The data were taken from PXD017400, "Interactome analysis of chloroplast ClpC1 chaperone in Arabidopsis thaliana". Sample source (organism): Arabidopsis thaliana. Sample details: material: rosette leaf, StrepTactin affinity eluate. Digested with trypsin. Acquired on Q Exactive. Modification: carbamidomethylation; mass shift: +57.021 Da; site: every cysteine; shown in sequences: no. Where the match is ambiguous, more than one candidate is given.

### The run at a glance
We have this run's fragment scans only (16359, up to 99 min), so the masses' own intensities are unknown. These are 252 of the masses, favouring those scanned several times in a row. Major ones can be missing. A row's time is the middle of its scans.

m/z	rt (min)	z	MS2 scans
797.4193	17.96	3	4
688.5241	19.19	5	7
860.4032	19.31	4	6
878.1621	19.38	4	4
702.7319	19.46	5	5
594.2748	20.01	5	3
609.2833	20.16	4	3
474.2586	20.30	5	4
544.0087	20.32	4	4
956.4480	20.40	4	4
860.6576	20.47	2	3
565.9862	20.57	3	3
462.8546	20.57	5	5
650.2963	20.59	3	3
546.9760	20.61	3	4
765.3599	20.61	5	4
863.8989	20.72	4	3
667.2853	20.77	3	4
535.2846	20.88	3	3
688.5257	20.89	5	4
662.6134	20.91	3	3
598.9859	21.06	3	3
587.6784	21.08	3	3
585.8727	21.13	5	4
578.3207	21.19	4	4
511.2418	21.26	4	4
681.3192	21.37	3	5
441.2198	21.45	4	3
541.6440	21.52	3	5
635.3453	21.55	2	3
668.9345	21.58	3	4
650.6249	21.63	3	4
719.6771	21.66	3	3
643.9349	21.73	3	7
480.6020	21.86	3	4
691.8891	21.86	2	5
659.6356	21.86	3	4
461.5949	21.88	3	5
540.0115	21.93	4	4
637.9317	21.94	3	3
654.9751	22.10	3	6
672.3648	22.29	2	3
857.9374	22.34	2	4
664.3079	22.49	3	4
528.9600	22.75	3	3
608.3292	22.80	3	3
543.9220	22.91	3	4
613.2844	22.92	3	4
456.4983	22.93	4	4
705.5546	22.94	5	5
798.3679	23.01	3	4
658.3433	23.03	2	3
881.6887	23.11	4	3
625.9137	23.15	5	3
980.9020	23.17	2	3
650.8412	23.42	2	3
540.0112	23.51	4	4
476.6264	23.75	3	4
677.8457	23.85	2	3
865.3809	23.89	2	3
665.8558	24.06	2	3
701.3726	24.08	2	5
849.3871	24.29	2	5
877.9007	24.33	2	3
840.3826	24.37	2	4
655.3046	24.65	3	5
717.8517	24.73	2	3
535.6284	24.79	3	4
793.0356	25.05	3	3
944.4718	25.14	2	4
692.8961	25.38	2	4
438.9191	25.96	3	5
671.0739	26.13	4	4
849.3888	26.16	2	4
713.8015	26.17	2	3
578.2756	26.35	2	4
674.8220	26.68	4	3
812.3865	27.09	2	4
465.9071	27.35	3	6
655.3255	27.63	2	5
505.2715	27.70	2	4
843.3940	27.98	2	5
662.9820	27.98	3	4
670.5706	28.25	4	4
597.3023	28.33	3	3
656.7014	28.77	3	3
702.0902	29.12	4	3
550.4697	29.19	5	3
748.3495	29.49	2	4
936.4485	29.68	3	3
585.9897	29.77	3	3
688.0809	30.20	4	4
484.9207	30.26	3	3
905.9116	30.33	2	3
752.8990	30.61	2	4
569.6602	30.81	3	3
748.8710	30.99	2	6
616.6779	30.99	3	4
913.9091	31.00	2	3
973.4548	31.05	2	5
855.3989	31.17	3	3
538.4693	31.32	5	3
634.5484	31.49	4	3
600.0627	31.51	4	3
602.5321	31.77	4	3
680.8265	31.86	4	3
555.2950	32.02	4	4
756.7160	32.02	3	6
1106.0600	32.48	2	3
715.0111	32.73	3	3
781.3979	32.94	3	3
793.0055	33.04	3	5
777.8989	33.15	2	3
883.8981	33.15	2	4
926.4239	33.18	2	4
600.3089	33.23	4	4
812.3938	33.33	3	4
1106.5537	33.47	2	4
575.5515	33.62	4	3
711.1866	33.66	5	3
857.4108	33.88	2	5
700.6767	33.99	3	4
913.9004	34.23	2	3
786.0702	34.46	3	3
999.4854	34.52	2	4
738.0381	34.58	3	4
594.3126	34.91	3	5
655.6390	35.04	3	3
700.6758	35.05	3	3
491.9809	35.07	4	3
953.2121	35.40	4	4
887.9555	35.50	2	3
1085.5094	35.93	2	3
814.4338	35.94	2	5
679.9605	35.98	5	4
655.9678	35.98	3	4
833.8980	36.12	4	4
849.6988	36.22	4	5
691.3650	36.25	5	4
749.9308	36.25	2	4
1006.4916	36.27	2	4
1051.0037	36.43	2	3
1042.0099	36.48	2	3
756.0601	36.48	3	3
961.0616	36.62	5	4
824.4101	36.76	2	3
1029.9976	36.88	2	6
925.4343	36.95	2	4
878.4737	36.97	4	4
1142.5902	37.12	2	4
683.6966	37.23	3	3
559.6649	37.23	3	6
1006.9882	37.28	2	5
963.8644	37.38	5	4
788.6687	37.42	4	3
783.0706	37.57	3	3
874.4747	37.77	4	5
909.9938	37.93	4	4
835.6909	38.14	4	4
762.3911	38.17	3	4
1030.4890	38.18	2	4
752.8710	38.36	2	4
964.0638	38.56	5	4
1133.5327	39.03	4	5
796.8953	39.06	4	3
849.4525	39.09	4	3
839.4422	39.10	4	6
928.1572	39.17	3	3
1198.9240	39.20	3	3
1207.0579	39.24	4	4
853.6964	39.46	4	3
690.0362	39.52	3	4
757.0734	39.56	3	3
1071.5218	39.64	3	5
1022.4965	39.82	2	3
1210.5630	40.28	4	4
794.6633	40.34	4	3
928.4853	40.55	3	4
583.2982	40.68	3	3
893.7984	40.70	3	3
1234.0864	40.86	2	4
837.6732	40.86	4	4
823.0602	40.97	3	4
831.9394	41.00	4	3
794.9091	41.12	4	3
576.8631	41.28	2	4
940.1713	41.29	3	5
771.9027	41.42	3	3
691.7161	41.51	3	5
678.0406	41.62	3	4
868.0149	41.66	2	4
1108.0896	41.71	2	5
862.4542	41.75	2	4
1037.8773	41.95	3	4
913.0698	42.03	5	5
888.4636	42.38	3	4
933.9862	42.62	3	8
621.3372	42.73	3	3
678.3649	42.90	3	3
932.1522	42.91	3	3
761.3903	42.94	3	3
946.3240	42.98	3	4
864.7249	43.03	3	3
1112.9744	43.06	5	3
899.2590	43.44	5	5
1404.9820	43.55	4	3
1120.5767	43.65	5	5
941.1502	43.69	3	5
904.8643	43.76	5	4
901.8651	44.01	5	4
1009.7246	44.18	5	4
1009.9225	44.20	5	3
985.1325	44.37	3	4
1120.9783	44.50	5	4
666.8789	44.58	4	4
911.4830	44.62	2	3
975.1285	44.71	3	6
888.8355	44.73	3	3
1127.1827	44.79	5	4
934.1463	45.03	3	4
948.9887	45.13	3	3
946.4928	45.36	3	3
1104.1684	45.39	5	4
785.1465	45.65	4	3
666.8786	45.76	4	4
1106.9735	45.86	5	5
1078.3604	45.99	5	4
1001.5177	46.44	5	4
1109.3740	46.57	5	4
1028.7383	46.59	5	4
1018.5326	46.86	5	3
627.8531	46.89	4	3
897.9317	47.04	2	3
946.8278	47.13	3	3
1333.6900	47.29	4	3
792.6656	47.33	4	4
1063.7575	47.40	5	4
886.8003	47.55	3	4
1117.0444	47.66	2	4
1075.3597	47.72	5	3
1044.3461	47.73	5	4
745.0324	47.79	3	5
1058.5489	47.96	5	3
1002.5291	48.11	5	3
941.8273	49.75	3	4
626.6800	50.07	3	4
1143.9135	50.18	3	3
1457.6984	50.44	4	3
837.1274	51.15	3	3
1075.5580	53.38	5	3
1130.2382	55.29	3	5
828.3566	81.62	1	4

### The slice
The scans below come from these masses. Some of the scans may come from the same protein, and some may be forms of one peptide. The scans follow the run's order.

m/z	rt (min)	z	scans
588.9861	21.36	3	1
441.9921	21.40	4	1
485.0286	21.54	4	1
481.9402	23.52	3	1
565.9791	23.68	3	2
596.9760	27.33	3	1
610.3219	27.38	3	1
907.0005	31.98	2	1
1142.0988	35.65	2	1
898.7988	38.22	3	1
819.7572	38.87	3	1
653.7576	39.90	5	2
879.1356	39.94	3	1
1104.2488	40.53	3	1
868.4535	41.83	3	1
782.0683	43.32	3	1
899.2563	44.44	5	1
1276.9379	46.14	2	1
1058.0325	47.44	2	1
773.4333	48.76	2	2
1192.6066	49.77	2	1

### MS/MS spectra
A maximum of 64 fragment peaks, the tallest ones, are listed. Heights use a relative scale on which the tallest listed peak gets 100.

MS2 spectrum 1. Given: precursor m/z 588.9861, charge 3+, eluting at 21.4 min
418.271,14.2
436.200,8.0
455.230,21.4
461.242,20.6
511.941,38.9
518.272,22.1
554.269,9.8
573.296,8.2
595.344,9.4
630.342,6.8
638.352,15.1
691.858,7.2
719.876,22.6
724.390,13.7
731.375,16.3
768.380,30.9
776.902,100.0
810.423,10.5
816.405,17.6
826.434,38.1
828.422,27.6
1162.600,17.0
Suggested sequence: LVNYLDEKKEDTGIK
Estimated confidence: 0.90
What each peak is: 418.271 y4 | 518.272 y13 3+ | 573.296 y10-NH3 2+ | 638.352 y11 2+ | 719.876 y12 2+ | 768.380 y13-NH3 2+ | 776.902 y13 2+ | 826.434 y14 2+ | 1162.600 y10

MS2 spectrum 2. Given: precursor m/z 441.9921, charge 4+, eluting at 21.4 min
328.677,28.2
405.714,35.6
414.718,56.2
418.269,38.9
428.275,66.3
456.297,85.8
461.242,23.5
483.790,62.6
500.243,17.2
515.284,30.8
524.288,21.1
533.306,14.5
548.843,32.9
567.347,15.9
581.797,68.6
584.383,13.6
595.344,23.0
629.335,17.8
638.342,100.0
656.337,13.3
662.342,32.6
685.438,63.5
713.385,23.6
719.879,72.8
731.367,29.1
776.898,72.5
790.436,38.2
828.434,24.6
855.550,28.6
The same neutral mass as scan 1, in a different charge state and at about the same time. Recurring here: scan 1's y4, y11 2+, y12 2+ and y13 2+.
Suggested sequence: LVNYLDEKKEDTGIK
Estimated confidence: 0.99
What each peak is: 418.269 y4 | 515.284 y5-H2O | 524.288 y9 2+ | 581.797 y10 2+ | 629.335 y11-H2O 2+ | 638.342 y11 2+ | 662.342 y6 | 719.879 y12 2+ | 776.898 y13 2+ | 790.436 y7

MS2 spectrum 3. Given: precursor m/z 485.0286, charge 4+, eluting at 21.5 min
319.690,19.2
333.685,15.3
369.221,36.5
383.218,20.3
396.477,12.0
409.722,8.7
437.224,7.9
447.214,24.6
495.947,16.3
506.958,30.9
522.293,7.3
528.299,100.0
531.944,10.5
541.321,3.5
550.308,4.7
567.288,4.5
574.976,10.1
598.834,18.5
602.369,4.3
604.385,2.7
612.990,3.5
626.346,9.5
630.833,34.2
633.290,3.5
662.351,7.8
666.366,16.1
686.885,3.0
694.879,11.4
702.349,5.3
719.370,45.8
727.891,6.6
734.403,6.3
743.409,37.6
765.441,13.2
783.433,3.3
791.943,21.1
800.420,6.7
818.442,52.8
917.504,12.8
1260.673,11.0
Suggested sequence: AGLIPPKPM(ox)VVVGSKN(deam)GQK
Estimated confidence: 0.95
What each peak is: 409.722 y8 2+ | 447.214 y4 | 495.947 y14 3+ | 528.299 y15 3+ | 598.834 y12-CH4SO 2+ | 630.833 y12 2+ | 662.351 y6 | 666.366 int(PPKPM(ox)V) | 694.879 y13 2+ | 702.349 y7-NH3 | 719.370 y7 | 734.403 y14-H2O 2+ | 743.409 y14 2+ | 783.433 y15-NH3 2+ | 791.943 y15 2+ | 800.420 y8-H2O | 818.442 y8 | 917.504 y9 | 1260.673 y12

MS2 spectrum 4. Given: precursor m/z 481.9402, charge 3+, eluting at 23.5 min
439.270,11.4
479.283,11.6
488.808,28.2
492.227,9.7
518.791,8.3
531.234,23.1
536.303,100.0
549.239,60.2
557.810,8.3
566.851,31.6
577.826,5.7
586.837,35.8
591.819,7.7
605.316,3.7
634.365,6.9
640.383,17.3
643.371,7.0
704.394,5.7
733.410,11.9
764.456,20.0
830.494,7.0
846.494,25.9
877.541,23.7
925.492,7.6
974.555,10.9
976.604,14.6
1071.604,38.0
Suggested sequence: SALTPQLKDTLEK
Estimated confidence: 0.99
What each peak is: 536.303 y9 2+ | 577.826 y10-H2O 2+ | 586.837 y10 2+ | 605.316 y5 | 634.365 y11-H2O 2+ | 643.371 y11 2+ | 733.410 y6 | 846.494 y7 | 974.555 y8 | 1071.604 y9

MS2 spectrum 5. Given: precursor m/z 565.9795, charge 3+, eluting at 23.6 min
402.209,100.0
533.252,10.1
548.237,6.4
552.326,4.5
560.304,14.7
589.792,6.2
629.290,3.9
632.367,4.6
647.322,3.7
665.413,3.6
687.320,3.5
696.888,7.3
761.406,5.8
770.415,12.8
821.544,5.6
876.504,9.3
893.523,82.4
Suggested sequence: RPNIAIIDVRDEER
Estimated confidence: 0.99
What each peak is: 402.209 y6 2+ | 548.237 y4 | 552.326 b5 | 560.304 parent-NH3 3+ | 632.367 b11 2+ | 665.413 b6 | 687.320 y5-NH3 | 696.888 b12 2+ | 761.406 b13 2+ | 770.415 y13 2+ | 876.504 b8-NH3 | 893.523 b8

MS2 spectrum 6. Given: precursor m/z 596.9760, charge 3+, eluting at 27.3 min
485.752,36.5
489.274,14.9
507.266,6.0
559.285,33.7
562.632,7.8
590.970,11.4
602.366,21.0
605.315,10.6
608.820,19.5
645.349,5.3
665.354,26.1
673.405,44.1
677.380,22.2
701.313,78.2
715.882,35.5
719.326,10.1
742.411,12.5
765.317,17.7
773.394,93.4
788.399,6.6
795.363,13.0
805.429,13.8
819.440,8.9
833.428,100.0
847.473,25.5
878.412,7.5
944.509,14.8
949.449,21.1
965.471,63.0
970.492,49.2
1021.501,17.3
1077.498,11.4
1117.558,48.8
Suggested sequence: DKDTLVFHCALSQVR
Estimated confidence: 0.99
What each peak is: 485.752 y8 2+ | 489.274 y4 | 559.285 y9 2+ | 590.970 parent-H2O 3+ | 602.366 y5 | 608.820 y10 2+ | 665.354 y11 2+ | 673.405 y6 | 715.882 y12 2+ | 773.394 y13 2+ | 819.440 b7 | 833.428 y7 | 970.492 y8 | 1117.558 y9

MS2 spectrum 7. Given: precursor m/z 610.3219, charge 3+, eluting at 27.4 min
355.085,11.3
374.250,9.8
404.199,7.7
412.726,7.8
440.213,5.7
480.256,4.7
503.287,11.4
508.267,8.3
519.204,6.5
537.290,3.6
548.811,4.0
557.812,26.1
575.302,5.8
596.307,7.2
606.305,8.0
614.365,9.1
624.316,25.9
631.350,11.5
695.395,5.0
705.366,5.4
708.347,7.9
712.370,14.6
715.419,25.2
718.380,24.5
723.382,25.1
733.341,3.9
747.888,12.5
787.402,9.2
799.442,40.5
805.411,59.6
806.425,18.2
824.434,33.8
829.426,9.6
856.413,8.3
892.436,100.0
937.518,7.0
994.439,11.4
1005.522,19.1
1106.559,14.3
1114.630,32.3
Suggested sequence: SKGFGFVTLSSSQEVQK
Estimated confidence: 0.99
What each peak is: 404.199 b8-NH3 2+ | 412.726 b8 2+ | 503.287 y4 | 606.305 b6-H2O | 624.316 b6 | 631.350 y5 | 695.395 a7 | 705.366 y13 2+ | 718.380 y6 | 723.382 b7 | 787.402 y7-H2O | 805.411 y7 | 806.425 b8-H2O | 824.434 b8 | 892.436 y8 | 937.518 b9 | 1005.522 y9 | 1106.559 y10

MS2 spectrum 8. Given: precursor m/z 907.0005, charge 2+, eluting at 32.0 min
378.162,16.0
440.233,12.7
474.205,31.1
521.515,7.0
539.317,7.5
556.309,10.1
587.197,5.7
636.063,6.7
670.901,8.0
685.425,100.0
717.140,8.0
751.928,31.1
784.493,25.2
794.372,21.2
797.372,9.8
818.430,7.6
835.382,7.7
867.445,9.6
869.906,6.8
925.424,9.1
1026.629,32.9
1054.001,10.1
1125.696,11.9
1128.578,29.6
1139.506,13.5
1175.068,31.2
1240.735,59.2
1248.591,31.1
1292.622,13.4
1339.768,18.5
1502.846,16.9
Suggested sequence: FYYVDVNKVPQTLVK
Estimated confidence: 0.99
What each peak is: 474.205 b3 | 539.317 int(PQTLV) | 685.425 y6 | 751.928 y13 2+ | 784.493 y7 | 1026.629 y9 | 1125.696 y10 | 1128.578 b9 | 1240.735 y11 | 1339.768 y12 | 1502.846 y13

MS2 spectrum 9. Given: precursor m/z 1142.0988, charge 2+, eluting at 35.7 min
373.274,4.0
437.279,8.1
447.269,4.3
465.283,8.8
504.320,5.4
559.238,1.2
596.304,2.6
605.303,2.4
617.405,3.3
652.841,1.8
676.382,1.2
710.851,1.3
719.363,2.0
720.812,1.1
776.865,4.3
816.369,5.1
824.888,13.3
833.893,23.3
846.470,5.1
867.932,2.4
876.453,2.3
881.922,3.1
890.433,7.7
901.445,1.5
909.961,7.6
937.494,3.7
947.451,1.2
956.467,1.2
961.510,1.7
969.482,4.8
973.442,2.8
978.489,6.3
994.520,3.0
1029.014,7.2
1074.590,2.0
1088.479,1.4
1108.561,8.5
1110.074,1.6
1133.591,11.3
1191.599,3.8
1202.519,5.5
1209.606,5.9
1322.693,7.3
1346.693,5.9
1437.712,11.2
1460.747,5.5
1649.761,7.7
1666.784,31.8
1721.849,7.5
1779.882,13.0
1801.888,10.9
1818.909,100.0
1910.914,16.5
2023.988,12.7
Suggested sequence: IITHPNFNGNTLDNDIMLIK
Estimated confidence: 0.99
What each peak is: 373.274 y3 | 447.269 b4-H2O | 465.283 b4 | 504.320 y4 | 596.304 b11-H2O 2+ | 605.303 b11 2+ | 617.405 y5 | 652.841 b12-H2O 2+ | 676.382 b6 | 710.851 b13-NH3 2+ | 719.363 b13 2+ | 824.888 b15-H2O 2+ | 833.893 b15 2+ | 846.470 y7 | 881.922 b16-NH3 2+ | 890.433 b16 2+ | 901.445 y16-NH3 2+ | 909.961 y16 2+ | 937.494 b8 | 947.451 b17-NH3 2+ | 961.510 y8 | 969.482 y17-H2O 2+ | 978.489 y17 2+ | 994.520 b9 | 1029.014 y18 2+ | 1074.590 y9 | 1108.561 b10 | 1133.591 parent-NH3 2+ | 1191.599 b11-H2O | 1209.606 b11 | 1322.693 b12 | 1346.693 y12 | 1437.712 b13 | 1460.747 y13 | 1649.761 b15-NH3 | 1666.784 b15 | 1721.849 y15 | 1779.882 b16 | 1801.888 y16-NH3 | 1818.909 y16 | 1910.914 b17 | 2023.988 b18

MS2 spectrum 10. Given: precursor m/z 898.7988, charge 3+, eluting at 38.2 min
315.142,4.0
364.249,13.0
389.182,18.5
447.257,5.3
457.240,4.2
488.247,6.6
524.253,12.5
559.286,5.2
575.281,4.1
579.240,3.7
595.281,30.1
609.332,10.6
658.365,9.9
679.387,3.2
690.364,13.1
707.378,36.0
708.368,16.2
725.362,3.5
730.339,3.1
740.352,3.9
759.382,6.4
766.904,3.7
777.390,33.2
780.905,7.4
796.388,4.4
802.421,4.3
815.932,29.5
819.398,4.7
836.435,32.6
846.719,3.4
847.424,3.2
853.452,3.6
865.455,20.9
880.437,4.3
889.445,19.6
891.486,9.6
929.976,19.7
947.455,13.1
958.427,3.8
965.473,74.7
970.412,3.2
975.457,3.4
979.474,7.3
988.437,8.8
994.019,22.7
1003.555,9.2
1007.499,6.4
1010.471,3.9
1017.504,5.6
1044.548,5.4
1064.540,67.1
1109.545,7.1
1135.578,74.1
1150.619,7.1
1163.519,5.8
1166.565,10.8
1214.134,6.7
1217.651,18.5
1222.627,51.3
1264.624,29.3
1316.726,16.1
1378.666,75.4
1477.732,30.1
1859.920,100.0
Suggested sequence: LHLDEVKPEGVVNEAVEQIAYADR
Estimated confidence: 0.99
What each peak is: 524.253 y4 | 559.286 y10-H2O 2+ | 595.281 y5 | 609.332 b11 2+ | 690.364 y6-H2O | 707.378 b6 | 708.368 y6 | 815.932 b15 2+ | 819.398 y7-NH3 | 836.435 y7 | 865.455 b16 2+ | 929.976 b17 2+ | 947.455 y8-H2O | 965.473 y8 | 994.019 b18 2+ | 1044.548 b9-NH3 | 1064.540 y9 | 1135.578 y10 | 1217.651 b11 | 1222.627 y22 2+ | 1264.624 y11 | 1316.726 b12 | 1378.666 y12 | 1477.732 y13 | 1859.920 y17

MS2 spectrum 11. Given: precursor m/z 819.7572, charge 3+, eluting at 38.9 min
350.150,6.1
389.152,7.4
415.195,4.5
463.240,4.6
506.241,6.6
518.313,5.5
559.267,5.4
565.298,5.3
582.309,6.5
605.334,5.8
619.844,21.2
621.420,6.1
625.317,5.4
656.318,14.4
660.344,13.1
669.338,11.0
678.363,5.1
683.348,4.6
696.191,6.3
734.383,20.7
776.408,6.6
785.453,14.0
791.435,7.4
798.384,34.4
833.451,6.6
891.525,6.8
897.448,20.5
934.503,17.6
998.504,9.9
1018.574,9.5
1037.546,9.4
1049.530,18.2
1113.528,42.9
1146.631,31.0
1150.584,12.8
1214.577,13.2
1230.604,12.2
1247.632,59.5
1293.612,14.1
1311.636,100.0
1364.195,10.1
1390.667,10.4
Suggested sequence: IKYWLSVGAQPTDTVESM(ox)LFR
Estimated confidence: 0.98
What each peak is: 350.150 int(YW) | 518.313 y4-CH4SO | 582.309 y4 | 656.318 y11 2+ | 669.338 y5 | 734.383 y6-CH4SO | 798.384 y6 | 833.451 y7-CH4SO | 897.448 y7 | 934.503 y8-CH4SO | 998.504 y8 | 1018.574 b9 | 1049.530 y9-CH4SO | 1113.528 y9 | 1146.631 b10 | 1150.584 y10-CH4SO | 1214.577 y10 | 1247.632 y11-CH4SO | 1293.612 y11-H2O | 1311.636 y11

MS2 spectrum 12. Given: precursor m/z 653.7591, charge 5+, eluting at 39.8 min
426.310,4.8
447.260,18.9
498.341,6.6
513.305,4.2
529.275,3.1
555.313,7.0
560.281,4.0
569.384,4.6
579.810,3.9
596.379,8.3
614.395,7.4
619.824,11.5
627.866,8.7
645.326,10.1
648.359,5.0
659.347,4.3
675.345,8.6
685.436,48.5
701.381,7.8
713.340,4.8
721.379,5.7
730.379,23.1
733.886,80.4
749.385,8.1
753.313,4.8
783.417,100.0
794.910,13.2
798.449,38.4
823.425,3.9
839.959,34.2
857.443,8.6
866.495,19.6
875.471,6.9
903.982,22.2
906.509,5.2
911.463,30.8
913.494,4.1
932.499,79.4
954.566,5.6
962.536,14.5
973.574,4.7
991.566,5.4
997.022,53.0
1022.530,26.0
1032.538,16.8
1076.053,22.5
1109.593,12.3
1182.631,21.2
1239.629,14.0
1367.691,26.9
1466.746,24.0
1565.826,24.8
Suggested sequence: KLAISTALSSAASAEGGAIVVEEFGEKFEKPK
Estimated confidence: 0.90
What each peak is: 426.310 b4 | 513.305 b11-H2O 2+ | 555.313 y9 2+ | 596.379 b6-H2O | 614.395 b6 | 619.824 y10 2+ | 627.866 b14-H2O 2+ | 675.345 y11-H2O 2+ | 685.436 b7 | 701.381 b15 2+ | 721.379 b16-NH3 2+ | 733.886 y12 2+ | 783.417 y13 2+ | 839.959 y14 2+ | 875.471 y15 2+ | 903.982 y16 2+ | 932.499 y17 2+ | 954.566 b10-H2O | 962.536 y8 | 997.022 y18 2+ | 1032.538 y19 2+ | 1076.053 y20 2+ | 1109.593 y9 | 1367.691 y11 | 1466.746 y12 | 1565.826 y13

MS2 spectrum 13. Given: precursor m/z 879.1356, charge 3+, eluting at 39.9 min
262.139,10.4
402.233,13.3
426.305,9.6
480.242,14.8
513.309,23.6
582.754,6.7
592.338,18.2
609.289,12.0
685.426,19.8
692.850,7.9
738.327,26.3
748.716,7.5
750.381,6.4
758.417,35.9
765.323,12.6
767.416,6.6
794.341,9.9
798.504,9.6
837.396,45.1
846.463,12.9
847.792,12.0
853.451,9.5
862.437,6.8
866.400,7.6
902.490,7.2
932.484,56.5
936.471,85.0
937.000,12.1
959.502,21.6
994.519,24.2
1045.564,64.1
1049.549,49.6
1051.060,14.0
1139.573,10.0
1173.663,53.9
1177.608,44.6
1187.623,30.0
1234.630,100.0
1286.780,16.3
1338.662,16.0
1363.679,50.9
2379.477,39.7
Relative to scan 12, the neutral mass is about 629.37 Da lighter. The peaks in common include scan 12's b4 and b7. Moved by the same mass: scan 12's y11 to 738.327 (y6 here), y13 to 936.471 (y8 here).
Suggested sequence: KLAISTALSSAASAEGGAIVVEEFGEK
Estimated confidence: 0.99
What each peak is: 426.305 b4 | 480.242 y4 | 513.309 b11-H2O 2+ | 592.338 b13-H2O 2+ | 609.289 y5 | 685.426 b7 | 738.327 y6 | 758.417 b17 2+ | 798.504 b8 | 837.396 y7 | 936.471 y8 | 1049.549 y9 | 1177.608 y11 | 1234.630 y12 | 1363.679 y13

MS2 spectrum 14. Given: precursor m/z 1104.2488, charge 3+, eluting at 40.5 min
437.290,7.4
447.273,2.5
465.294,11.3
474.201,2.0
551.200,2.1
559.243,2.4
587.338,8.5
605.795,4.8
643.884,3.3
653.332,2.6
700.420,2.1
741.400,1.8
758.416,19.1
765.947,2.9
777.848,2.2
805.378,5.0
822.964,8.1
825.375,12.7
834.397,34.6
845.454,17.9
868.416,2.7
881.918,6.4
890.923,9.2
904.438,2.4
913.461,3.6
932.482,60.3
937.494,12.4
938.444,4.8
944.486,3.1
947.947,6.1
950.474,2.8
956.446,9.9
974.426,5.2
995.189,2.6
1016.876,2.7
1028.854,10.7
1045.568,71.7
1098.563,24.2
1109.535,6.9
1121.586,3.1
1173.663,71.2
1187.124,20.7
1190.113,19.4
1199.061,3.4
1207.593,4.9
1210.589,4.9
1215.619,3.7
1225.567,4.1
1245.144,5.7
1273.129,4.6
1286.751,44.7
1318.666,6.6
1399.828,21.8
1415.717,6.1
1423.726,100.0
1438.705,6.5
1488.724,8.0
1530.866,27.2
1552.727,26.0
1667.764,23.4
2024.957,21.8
Suggested sequence: IITHPNFN(deam)GNTLDNDIMLIKLSSPATLNSR
Estimated confidence: 0.80
Alternatives: IITHPNFNGN(deam)TLDNDIMLIKLSSPATLNSR [0.10]; IITHPN(deam)FNGNTLDNDIMLIKLSSPATLNSR [0.05]
Same sequence; the site is what is uncertain.
What each peak is for the leading candidate: 447.273 b4-H2O | 474.201 int(PNFN(deam)) | 587.338 y11 2+ | 605.795 b11 2+ | 643.884 y12 2+ | 653.332 b12-H2O 2+ | 700.420 y13 2+ | 741.400 y7-NH3 | 758.416 y7 | 765.947 y14 2+ | 825.375 b15-H2O 2+ | 834.397 b15 2+ | 845.454 y8 | 881.918 b16-H2O 2+ | 890.923 b16 2+ | 932.482 y9 | 947.947 b17-NH3 2+ | 956.446 b17 2+ | 1028.854 y28 3+ | 1045.568 y10 | 1098.563 parent-NH3 3+ | 1109.535 b10 | 1173.663 y11 | 1187.124 y22 2+ | 1190.113 b21 2+ | 1210.589 b11 | 1286.751 y12 | 1399.828 y13 | 1423.726 y26 2+ | 1438.705 b13 | 1530.866 y14 | 1552.727 b14 | 1667.764 b15 | 2024.957 b18

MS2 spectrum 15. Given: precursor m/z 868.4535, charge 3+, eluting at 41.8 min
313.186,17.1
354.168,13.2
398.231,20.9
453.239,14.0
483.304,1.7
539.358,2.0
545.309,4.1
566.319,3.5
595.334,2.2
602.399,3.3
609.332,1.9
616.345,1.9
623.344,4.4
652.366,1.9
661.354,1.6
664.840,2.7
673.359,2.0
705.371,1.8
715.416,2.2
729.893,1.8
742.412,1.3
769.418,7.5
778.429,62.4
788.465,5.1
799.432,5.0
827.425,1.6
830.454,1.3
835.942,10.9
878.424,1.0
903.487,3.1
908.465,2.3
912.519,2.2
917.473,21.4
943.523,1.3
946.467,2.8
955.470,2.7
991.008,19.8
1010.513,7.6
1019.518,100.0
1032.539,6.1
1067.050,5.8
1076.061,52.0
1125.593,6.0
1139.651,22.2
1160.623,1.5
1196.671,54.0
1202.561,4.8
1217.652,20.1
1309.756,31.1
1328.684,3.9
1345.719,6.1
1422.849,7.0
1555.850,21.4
Suggested sequence: (pyro)-QIEVLGFYDPLQGKEDADRVSLK
Estimated confidence: 0.99
What each peak is: 354.168 b3 | 453.239 b4 | 566.319 b5 | 602.399 y5 | 609.332 y11 2+ | 623.344 b6 | 664.840 y12-NH3 2+ | 673.359 y12 2+ | 729.893 y13 2+ | 769.418 y14-H2O 2+ | 778.429 y14 2+ | 788.465 y7 | 827.425 y15-NH3 2+ | 835.942 y15 2+ | 903.487 y8 | 908.465 y16-H2O 2+ | 917.473 y16 2+ | 991.008 y17 2+ | 1010.513 y18-H2O 2+ | 1019.518 y18 2+ | 1032.539 y9 | 1067.050 y19-H2O 2+ | 1076.061 y19 2+ | 1125.593 y20 2+ | 1160.623 y10 | 1217.652 y11 | 1328.684 y12-NH3 | 1345.719 y12 | 1555.850 y14
Probable second peptide in the scan: IAQIIGPVLDVAFPPGK, 2+, precursor 868.01. Ions: 313.186 b3 | 539.358 b5 | 545.309 y5 | 616.345 y6 | 715.416 y7 | 943.523 y9 | 1139.651 y11 | 1196.671 y12 | 1309.756 y13 | 1422.849 y14

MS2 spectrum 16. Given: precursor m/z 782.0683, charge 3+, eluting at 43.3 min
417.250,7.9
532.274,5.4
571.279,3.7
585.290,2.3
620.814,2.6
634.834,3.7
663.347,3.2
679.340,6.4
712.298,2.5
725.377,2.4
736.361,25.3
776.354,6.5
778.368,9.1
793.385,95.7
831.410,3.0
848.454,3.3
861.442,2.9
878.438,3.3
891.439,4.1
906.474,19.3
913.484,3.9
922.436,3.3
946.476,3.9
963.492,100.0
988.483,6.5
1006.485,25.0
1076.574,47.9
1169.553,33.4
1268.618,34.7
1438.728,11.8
Suggested sequence: TKYGNVDLDYVLGIGGFDLER
Estimated confidence: 0.99
What each peak is: 417.250 y3 | 532.274 y4 | 663.347 b6 | 679.340 y5 | 736.361 y6 | 776.354 y7-NH3 | 778.368 b7 | 793.385 y7 | 906.474 y8 | 946.476 y9-NH3 | 963.492 y9 | 988.483 b9-H2O | 1006.485 b9 | 1076.574 y10 | 1169.553 b10 | 1268.618 b11 | 1438.728 b13

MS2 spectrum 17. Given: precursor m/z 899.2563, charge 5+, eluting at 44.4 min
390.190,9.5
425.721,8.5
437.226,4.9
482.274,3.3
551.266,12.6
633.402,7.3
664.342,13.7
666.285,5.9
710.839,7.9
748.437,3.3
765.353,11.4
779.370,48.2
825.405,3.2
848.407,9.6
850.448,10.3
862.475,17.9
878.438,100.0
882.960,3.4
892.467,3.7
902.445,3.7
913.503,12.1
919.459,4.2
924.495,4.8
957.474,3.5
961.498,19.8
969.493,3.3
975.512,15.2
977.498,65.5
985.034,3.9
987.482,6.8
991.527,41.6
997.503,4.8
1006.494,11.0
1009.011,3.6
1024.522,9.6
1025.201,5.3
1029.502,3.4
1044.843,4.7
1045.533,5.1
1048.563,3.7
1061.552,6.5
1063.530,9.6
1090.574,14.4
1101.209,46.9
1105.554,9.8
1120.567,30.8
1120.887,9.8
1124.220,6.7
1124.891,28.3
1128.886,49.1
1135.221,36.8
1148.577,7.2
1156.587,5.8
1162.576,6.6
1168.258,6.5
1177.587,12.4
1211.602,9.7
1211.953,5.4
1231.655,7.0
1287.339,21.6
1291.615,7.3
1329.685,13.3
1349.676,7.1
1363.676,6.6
Suggested sequence: LGEHNIDVLEGNEQFINAAKIITHPNFNGN(deam)TLDNDIM(ox)LIK
Estimated confidence: 0.40
Alternatives: LGEHNIDVLEGNEQFINAAKIITHPNFN(deam)GNTLDNDIM(ox)LIK [0.20]; LGEHNIDVLEGNEQFIN(deam)AAKIITHPNFNGNTLDNDIM(ox)LIK [0.15]; LGEHNIDVLEGNEQFINAAKIITHPN(deam)FNGNTLDNDIM(ox)LIK [0.05]
Same sequence; the site is what is uncertain.
What each peak is for the leading candidate: 390.190 b7 2+ | 551.266 b5 | 633.402 y5 | 664.342 b6 | 710.839 b13 2+ | 748.437 y6 | 779.370 b7 | 848.407 b15 2+ | 850.448 a8 | 862.475 y7 | 878.438 b8 | 913.503 y8-CH4SO | 977.498 y8 | 991.527 b9 | 997.503 b18 2+ | 1090.574 y9 | 1101.209 b30 3+ | 1120.567 b10 | 1124.891 y30 3+ | 1177.587 b11 | 1291.615 b12 | 1363.676 y12

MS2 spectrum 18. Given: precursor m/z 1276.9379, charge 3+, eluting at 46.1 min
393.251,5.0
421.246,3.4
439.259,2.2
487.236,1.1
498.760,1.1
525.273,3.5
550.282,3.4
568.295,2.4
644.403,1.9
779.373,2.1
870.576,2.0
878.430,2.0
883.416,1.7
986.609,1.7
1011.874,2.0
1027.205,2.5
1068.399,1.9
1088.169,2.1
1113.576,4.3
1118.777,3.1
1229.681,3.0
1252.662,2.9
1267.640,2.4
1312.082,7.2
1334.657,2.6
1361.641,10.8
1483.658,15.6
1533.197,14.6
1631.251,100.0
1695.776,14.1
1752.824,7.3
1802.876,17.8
Suggested sequence: EPVIEPVVEDVEDSTDSSVGEEEEEDDLIKEIVR
Estimated confidence: 0.90
What each peak is: 421.246 b4-H2O | 439.259 b4 | 550.282 b5-H2O | 568.295 b5 | 644.403 y5 | 870.576 y7 | 1229.681 y10 | 1312.082 y23 2+ | 1361.641 y24 2+ | 1483.658 y26 2+ | 1533.197 y27 2+ | 1631.251 y29 2+ | 1695.776 y30 2+ | 1802.876 y15

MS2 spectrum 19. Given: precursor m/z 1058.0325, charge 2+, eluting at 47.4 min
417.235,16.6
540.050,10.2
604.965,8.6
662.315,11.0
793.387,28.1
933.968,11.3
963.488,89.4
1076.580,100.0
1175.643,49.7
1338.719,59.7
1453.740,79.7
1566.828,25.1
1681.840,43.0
Compared with scan 16, the neutral mass is about 229.13 Da lighter. Shared peaks include that scan's y7, y9 and y10.
Suggested sequence: YGNVDLDYVLGIGGFDLER
Estimated confidence: 0.90
What each peak is: 662.315 b6 | 793.387 y7 | 963.488 y9 | 1076.580 y10 | 1175.643 y11 | 1338.719 y12 | 1453.740 y13 | 1566.828 y14 | 1681.840 y15

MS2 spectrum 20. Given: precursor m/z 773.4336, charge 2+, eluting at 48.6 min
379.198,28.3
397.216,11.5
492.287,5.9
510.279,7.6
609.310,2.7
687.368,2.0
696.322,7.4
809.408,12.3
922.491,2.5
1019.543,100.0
Suggested sequence: QLATLPILSFEGEK
Estimated confidence: 0.90
What each peak is: 510.279 y9 2+ | 696.322 y6 | 809.408 y7 | 922.491 y8 | 1019.543 y9

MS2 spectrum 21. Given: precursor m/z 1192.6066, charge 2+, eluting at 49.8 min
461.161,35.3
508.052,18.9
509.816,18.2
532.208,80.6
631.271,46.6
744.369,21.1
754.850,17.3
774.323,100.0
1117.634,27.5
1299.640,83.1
Suggested sequence: (pyro)-QYADAVIEVLPTTLIPDDNEGK
Estimated confidence: 0.90
What each peak is: 461.161 b4 | 532.208 b5 | 631.271 b6 | 744.369 b7 | 774.323 y7 | 1299.640 y12

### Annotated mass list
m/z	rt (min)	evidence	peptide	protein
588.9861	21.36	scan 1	LVNYLDEKKEDTGIK	CDC25
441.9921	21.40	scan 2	LVNYLDEKKEDTGIK	CDC25
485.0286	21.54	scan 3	AGLIPPKPM(ox)VVVGSKN(deam)GQK	RPS16-1
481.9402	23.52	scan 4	SALTPQLKDTLEK	GRXS14
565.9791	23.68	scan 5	RPNIAIIDVRDEER	CDC25
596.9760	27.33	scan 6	DKDTLVFHCALSQVR	CDC25
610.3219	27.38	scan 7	SKGFGFVTLSSSQEVQK	CP29A
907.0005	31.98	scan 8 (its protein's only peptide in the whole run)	FYYVDVNKVPQTLVK	WCRKC1 (rests on one peptide)
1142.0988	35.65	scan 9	IITHPNFNGNTLDNDIMLIK	Trypsin (P00761) of Sus scrofa, a contaminant
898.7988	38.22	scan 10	LHLDEVKPEGVVNEAVEQIAYADR	CobW C-terminal domain-containing protein (A0A654ESB2)
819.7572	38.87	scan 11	IKYWLSVGAQPTDTVESM(ox)LFR	RPS16-1
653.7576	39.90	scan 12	KLAISTALSSAASAEGGAIVVEEFGEKFEKPK	RPL4
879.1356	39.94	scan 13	KLAISTALSSAASAEGGAIVVEEFGEK	RPL4
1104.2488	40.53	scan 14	IITHPNFN(deam)GNTLDNDIMLIKLSSPATLNSR (site uncertain)	Trypsin (P00761) of Sus scrofa, a contaminant
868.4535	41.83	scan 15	(pyro)-QIEVLGFYDPLQGKEDADRVSLK	RPS16-1
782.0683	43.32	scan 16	TKYGNVDLDYVLGIGGFDLER	CobW C-terminal domain-containing protein (A0A654ESB2)
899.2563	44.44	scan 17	LGEHNIDVLEGNEQFINAAKIITHPNFNGN(deam)TLDNDIM(ox)LIK (only a guess)	Trypsin (P00761) of Sus scrofa, a contaminant, if the peptide is right
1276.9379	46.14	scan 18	EPVIEPVVEDVEDSTDSSVGEEEEEDDLIKEIVR	Similarity to ribosomal protein 30S subunit (Q9FLV3)
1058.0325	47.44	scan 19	YGNVDLDYVLGIGGFDLER	CobW C-terminal domain-containing protein (A0A654ESB2)
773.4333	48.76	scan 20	QLATLPILSFEGEK	RPL4
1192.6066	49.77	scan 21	(pyro)-QYADAVIEVLPTTLIPDDNEGK	At1g32060

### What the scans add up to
- Scans 1, 2, 5 and 6: 3 peptides of Dual specificity phosphatase Cdc25 (CDC25, Q8GY31). These scans cover residues 35-48, 78-92 and 100-114 of its 146 residues.
- Scans 3, 11 and 15: 3 peptides of Small ribosomal subunit protein bS16cy (RPS16-1, O65686). These scans cover residues 33-55 and 59-98 of its 113 residues.
- Scans 9 and 14: 2 peptides of Trypsin (P00761, Sus scrofa), a common contaminant. These scans cover residues 78-107 of its 231 residues. Scan 17 may belong here too.
- Scans 10, 16 and 19: 3 peptides of CobW C-terminal domain-containing protein (At1g80480, A0A654ESB2). These scans cover residues 222-245 and 278-298 of its 444 residues.
- Scans 12, 13 and 20: 3 peptides of Large ribosomal subunit protein uL4c (RPL4, O50061). These scans cover residues 50-63 and 157-188 of its 282 residues.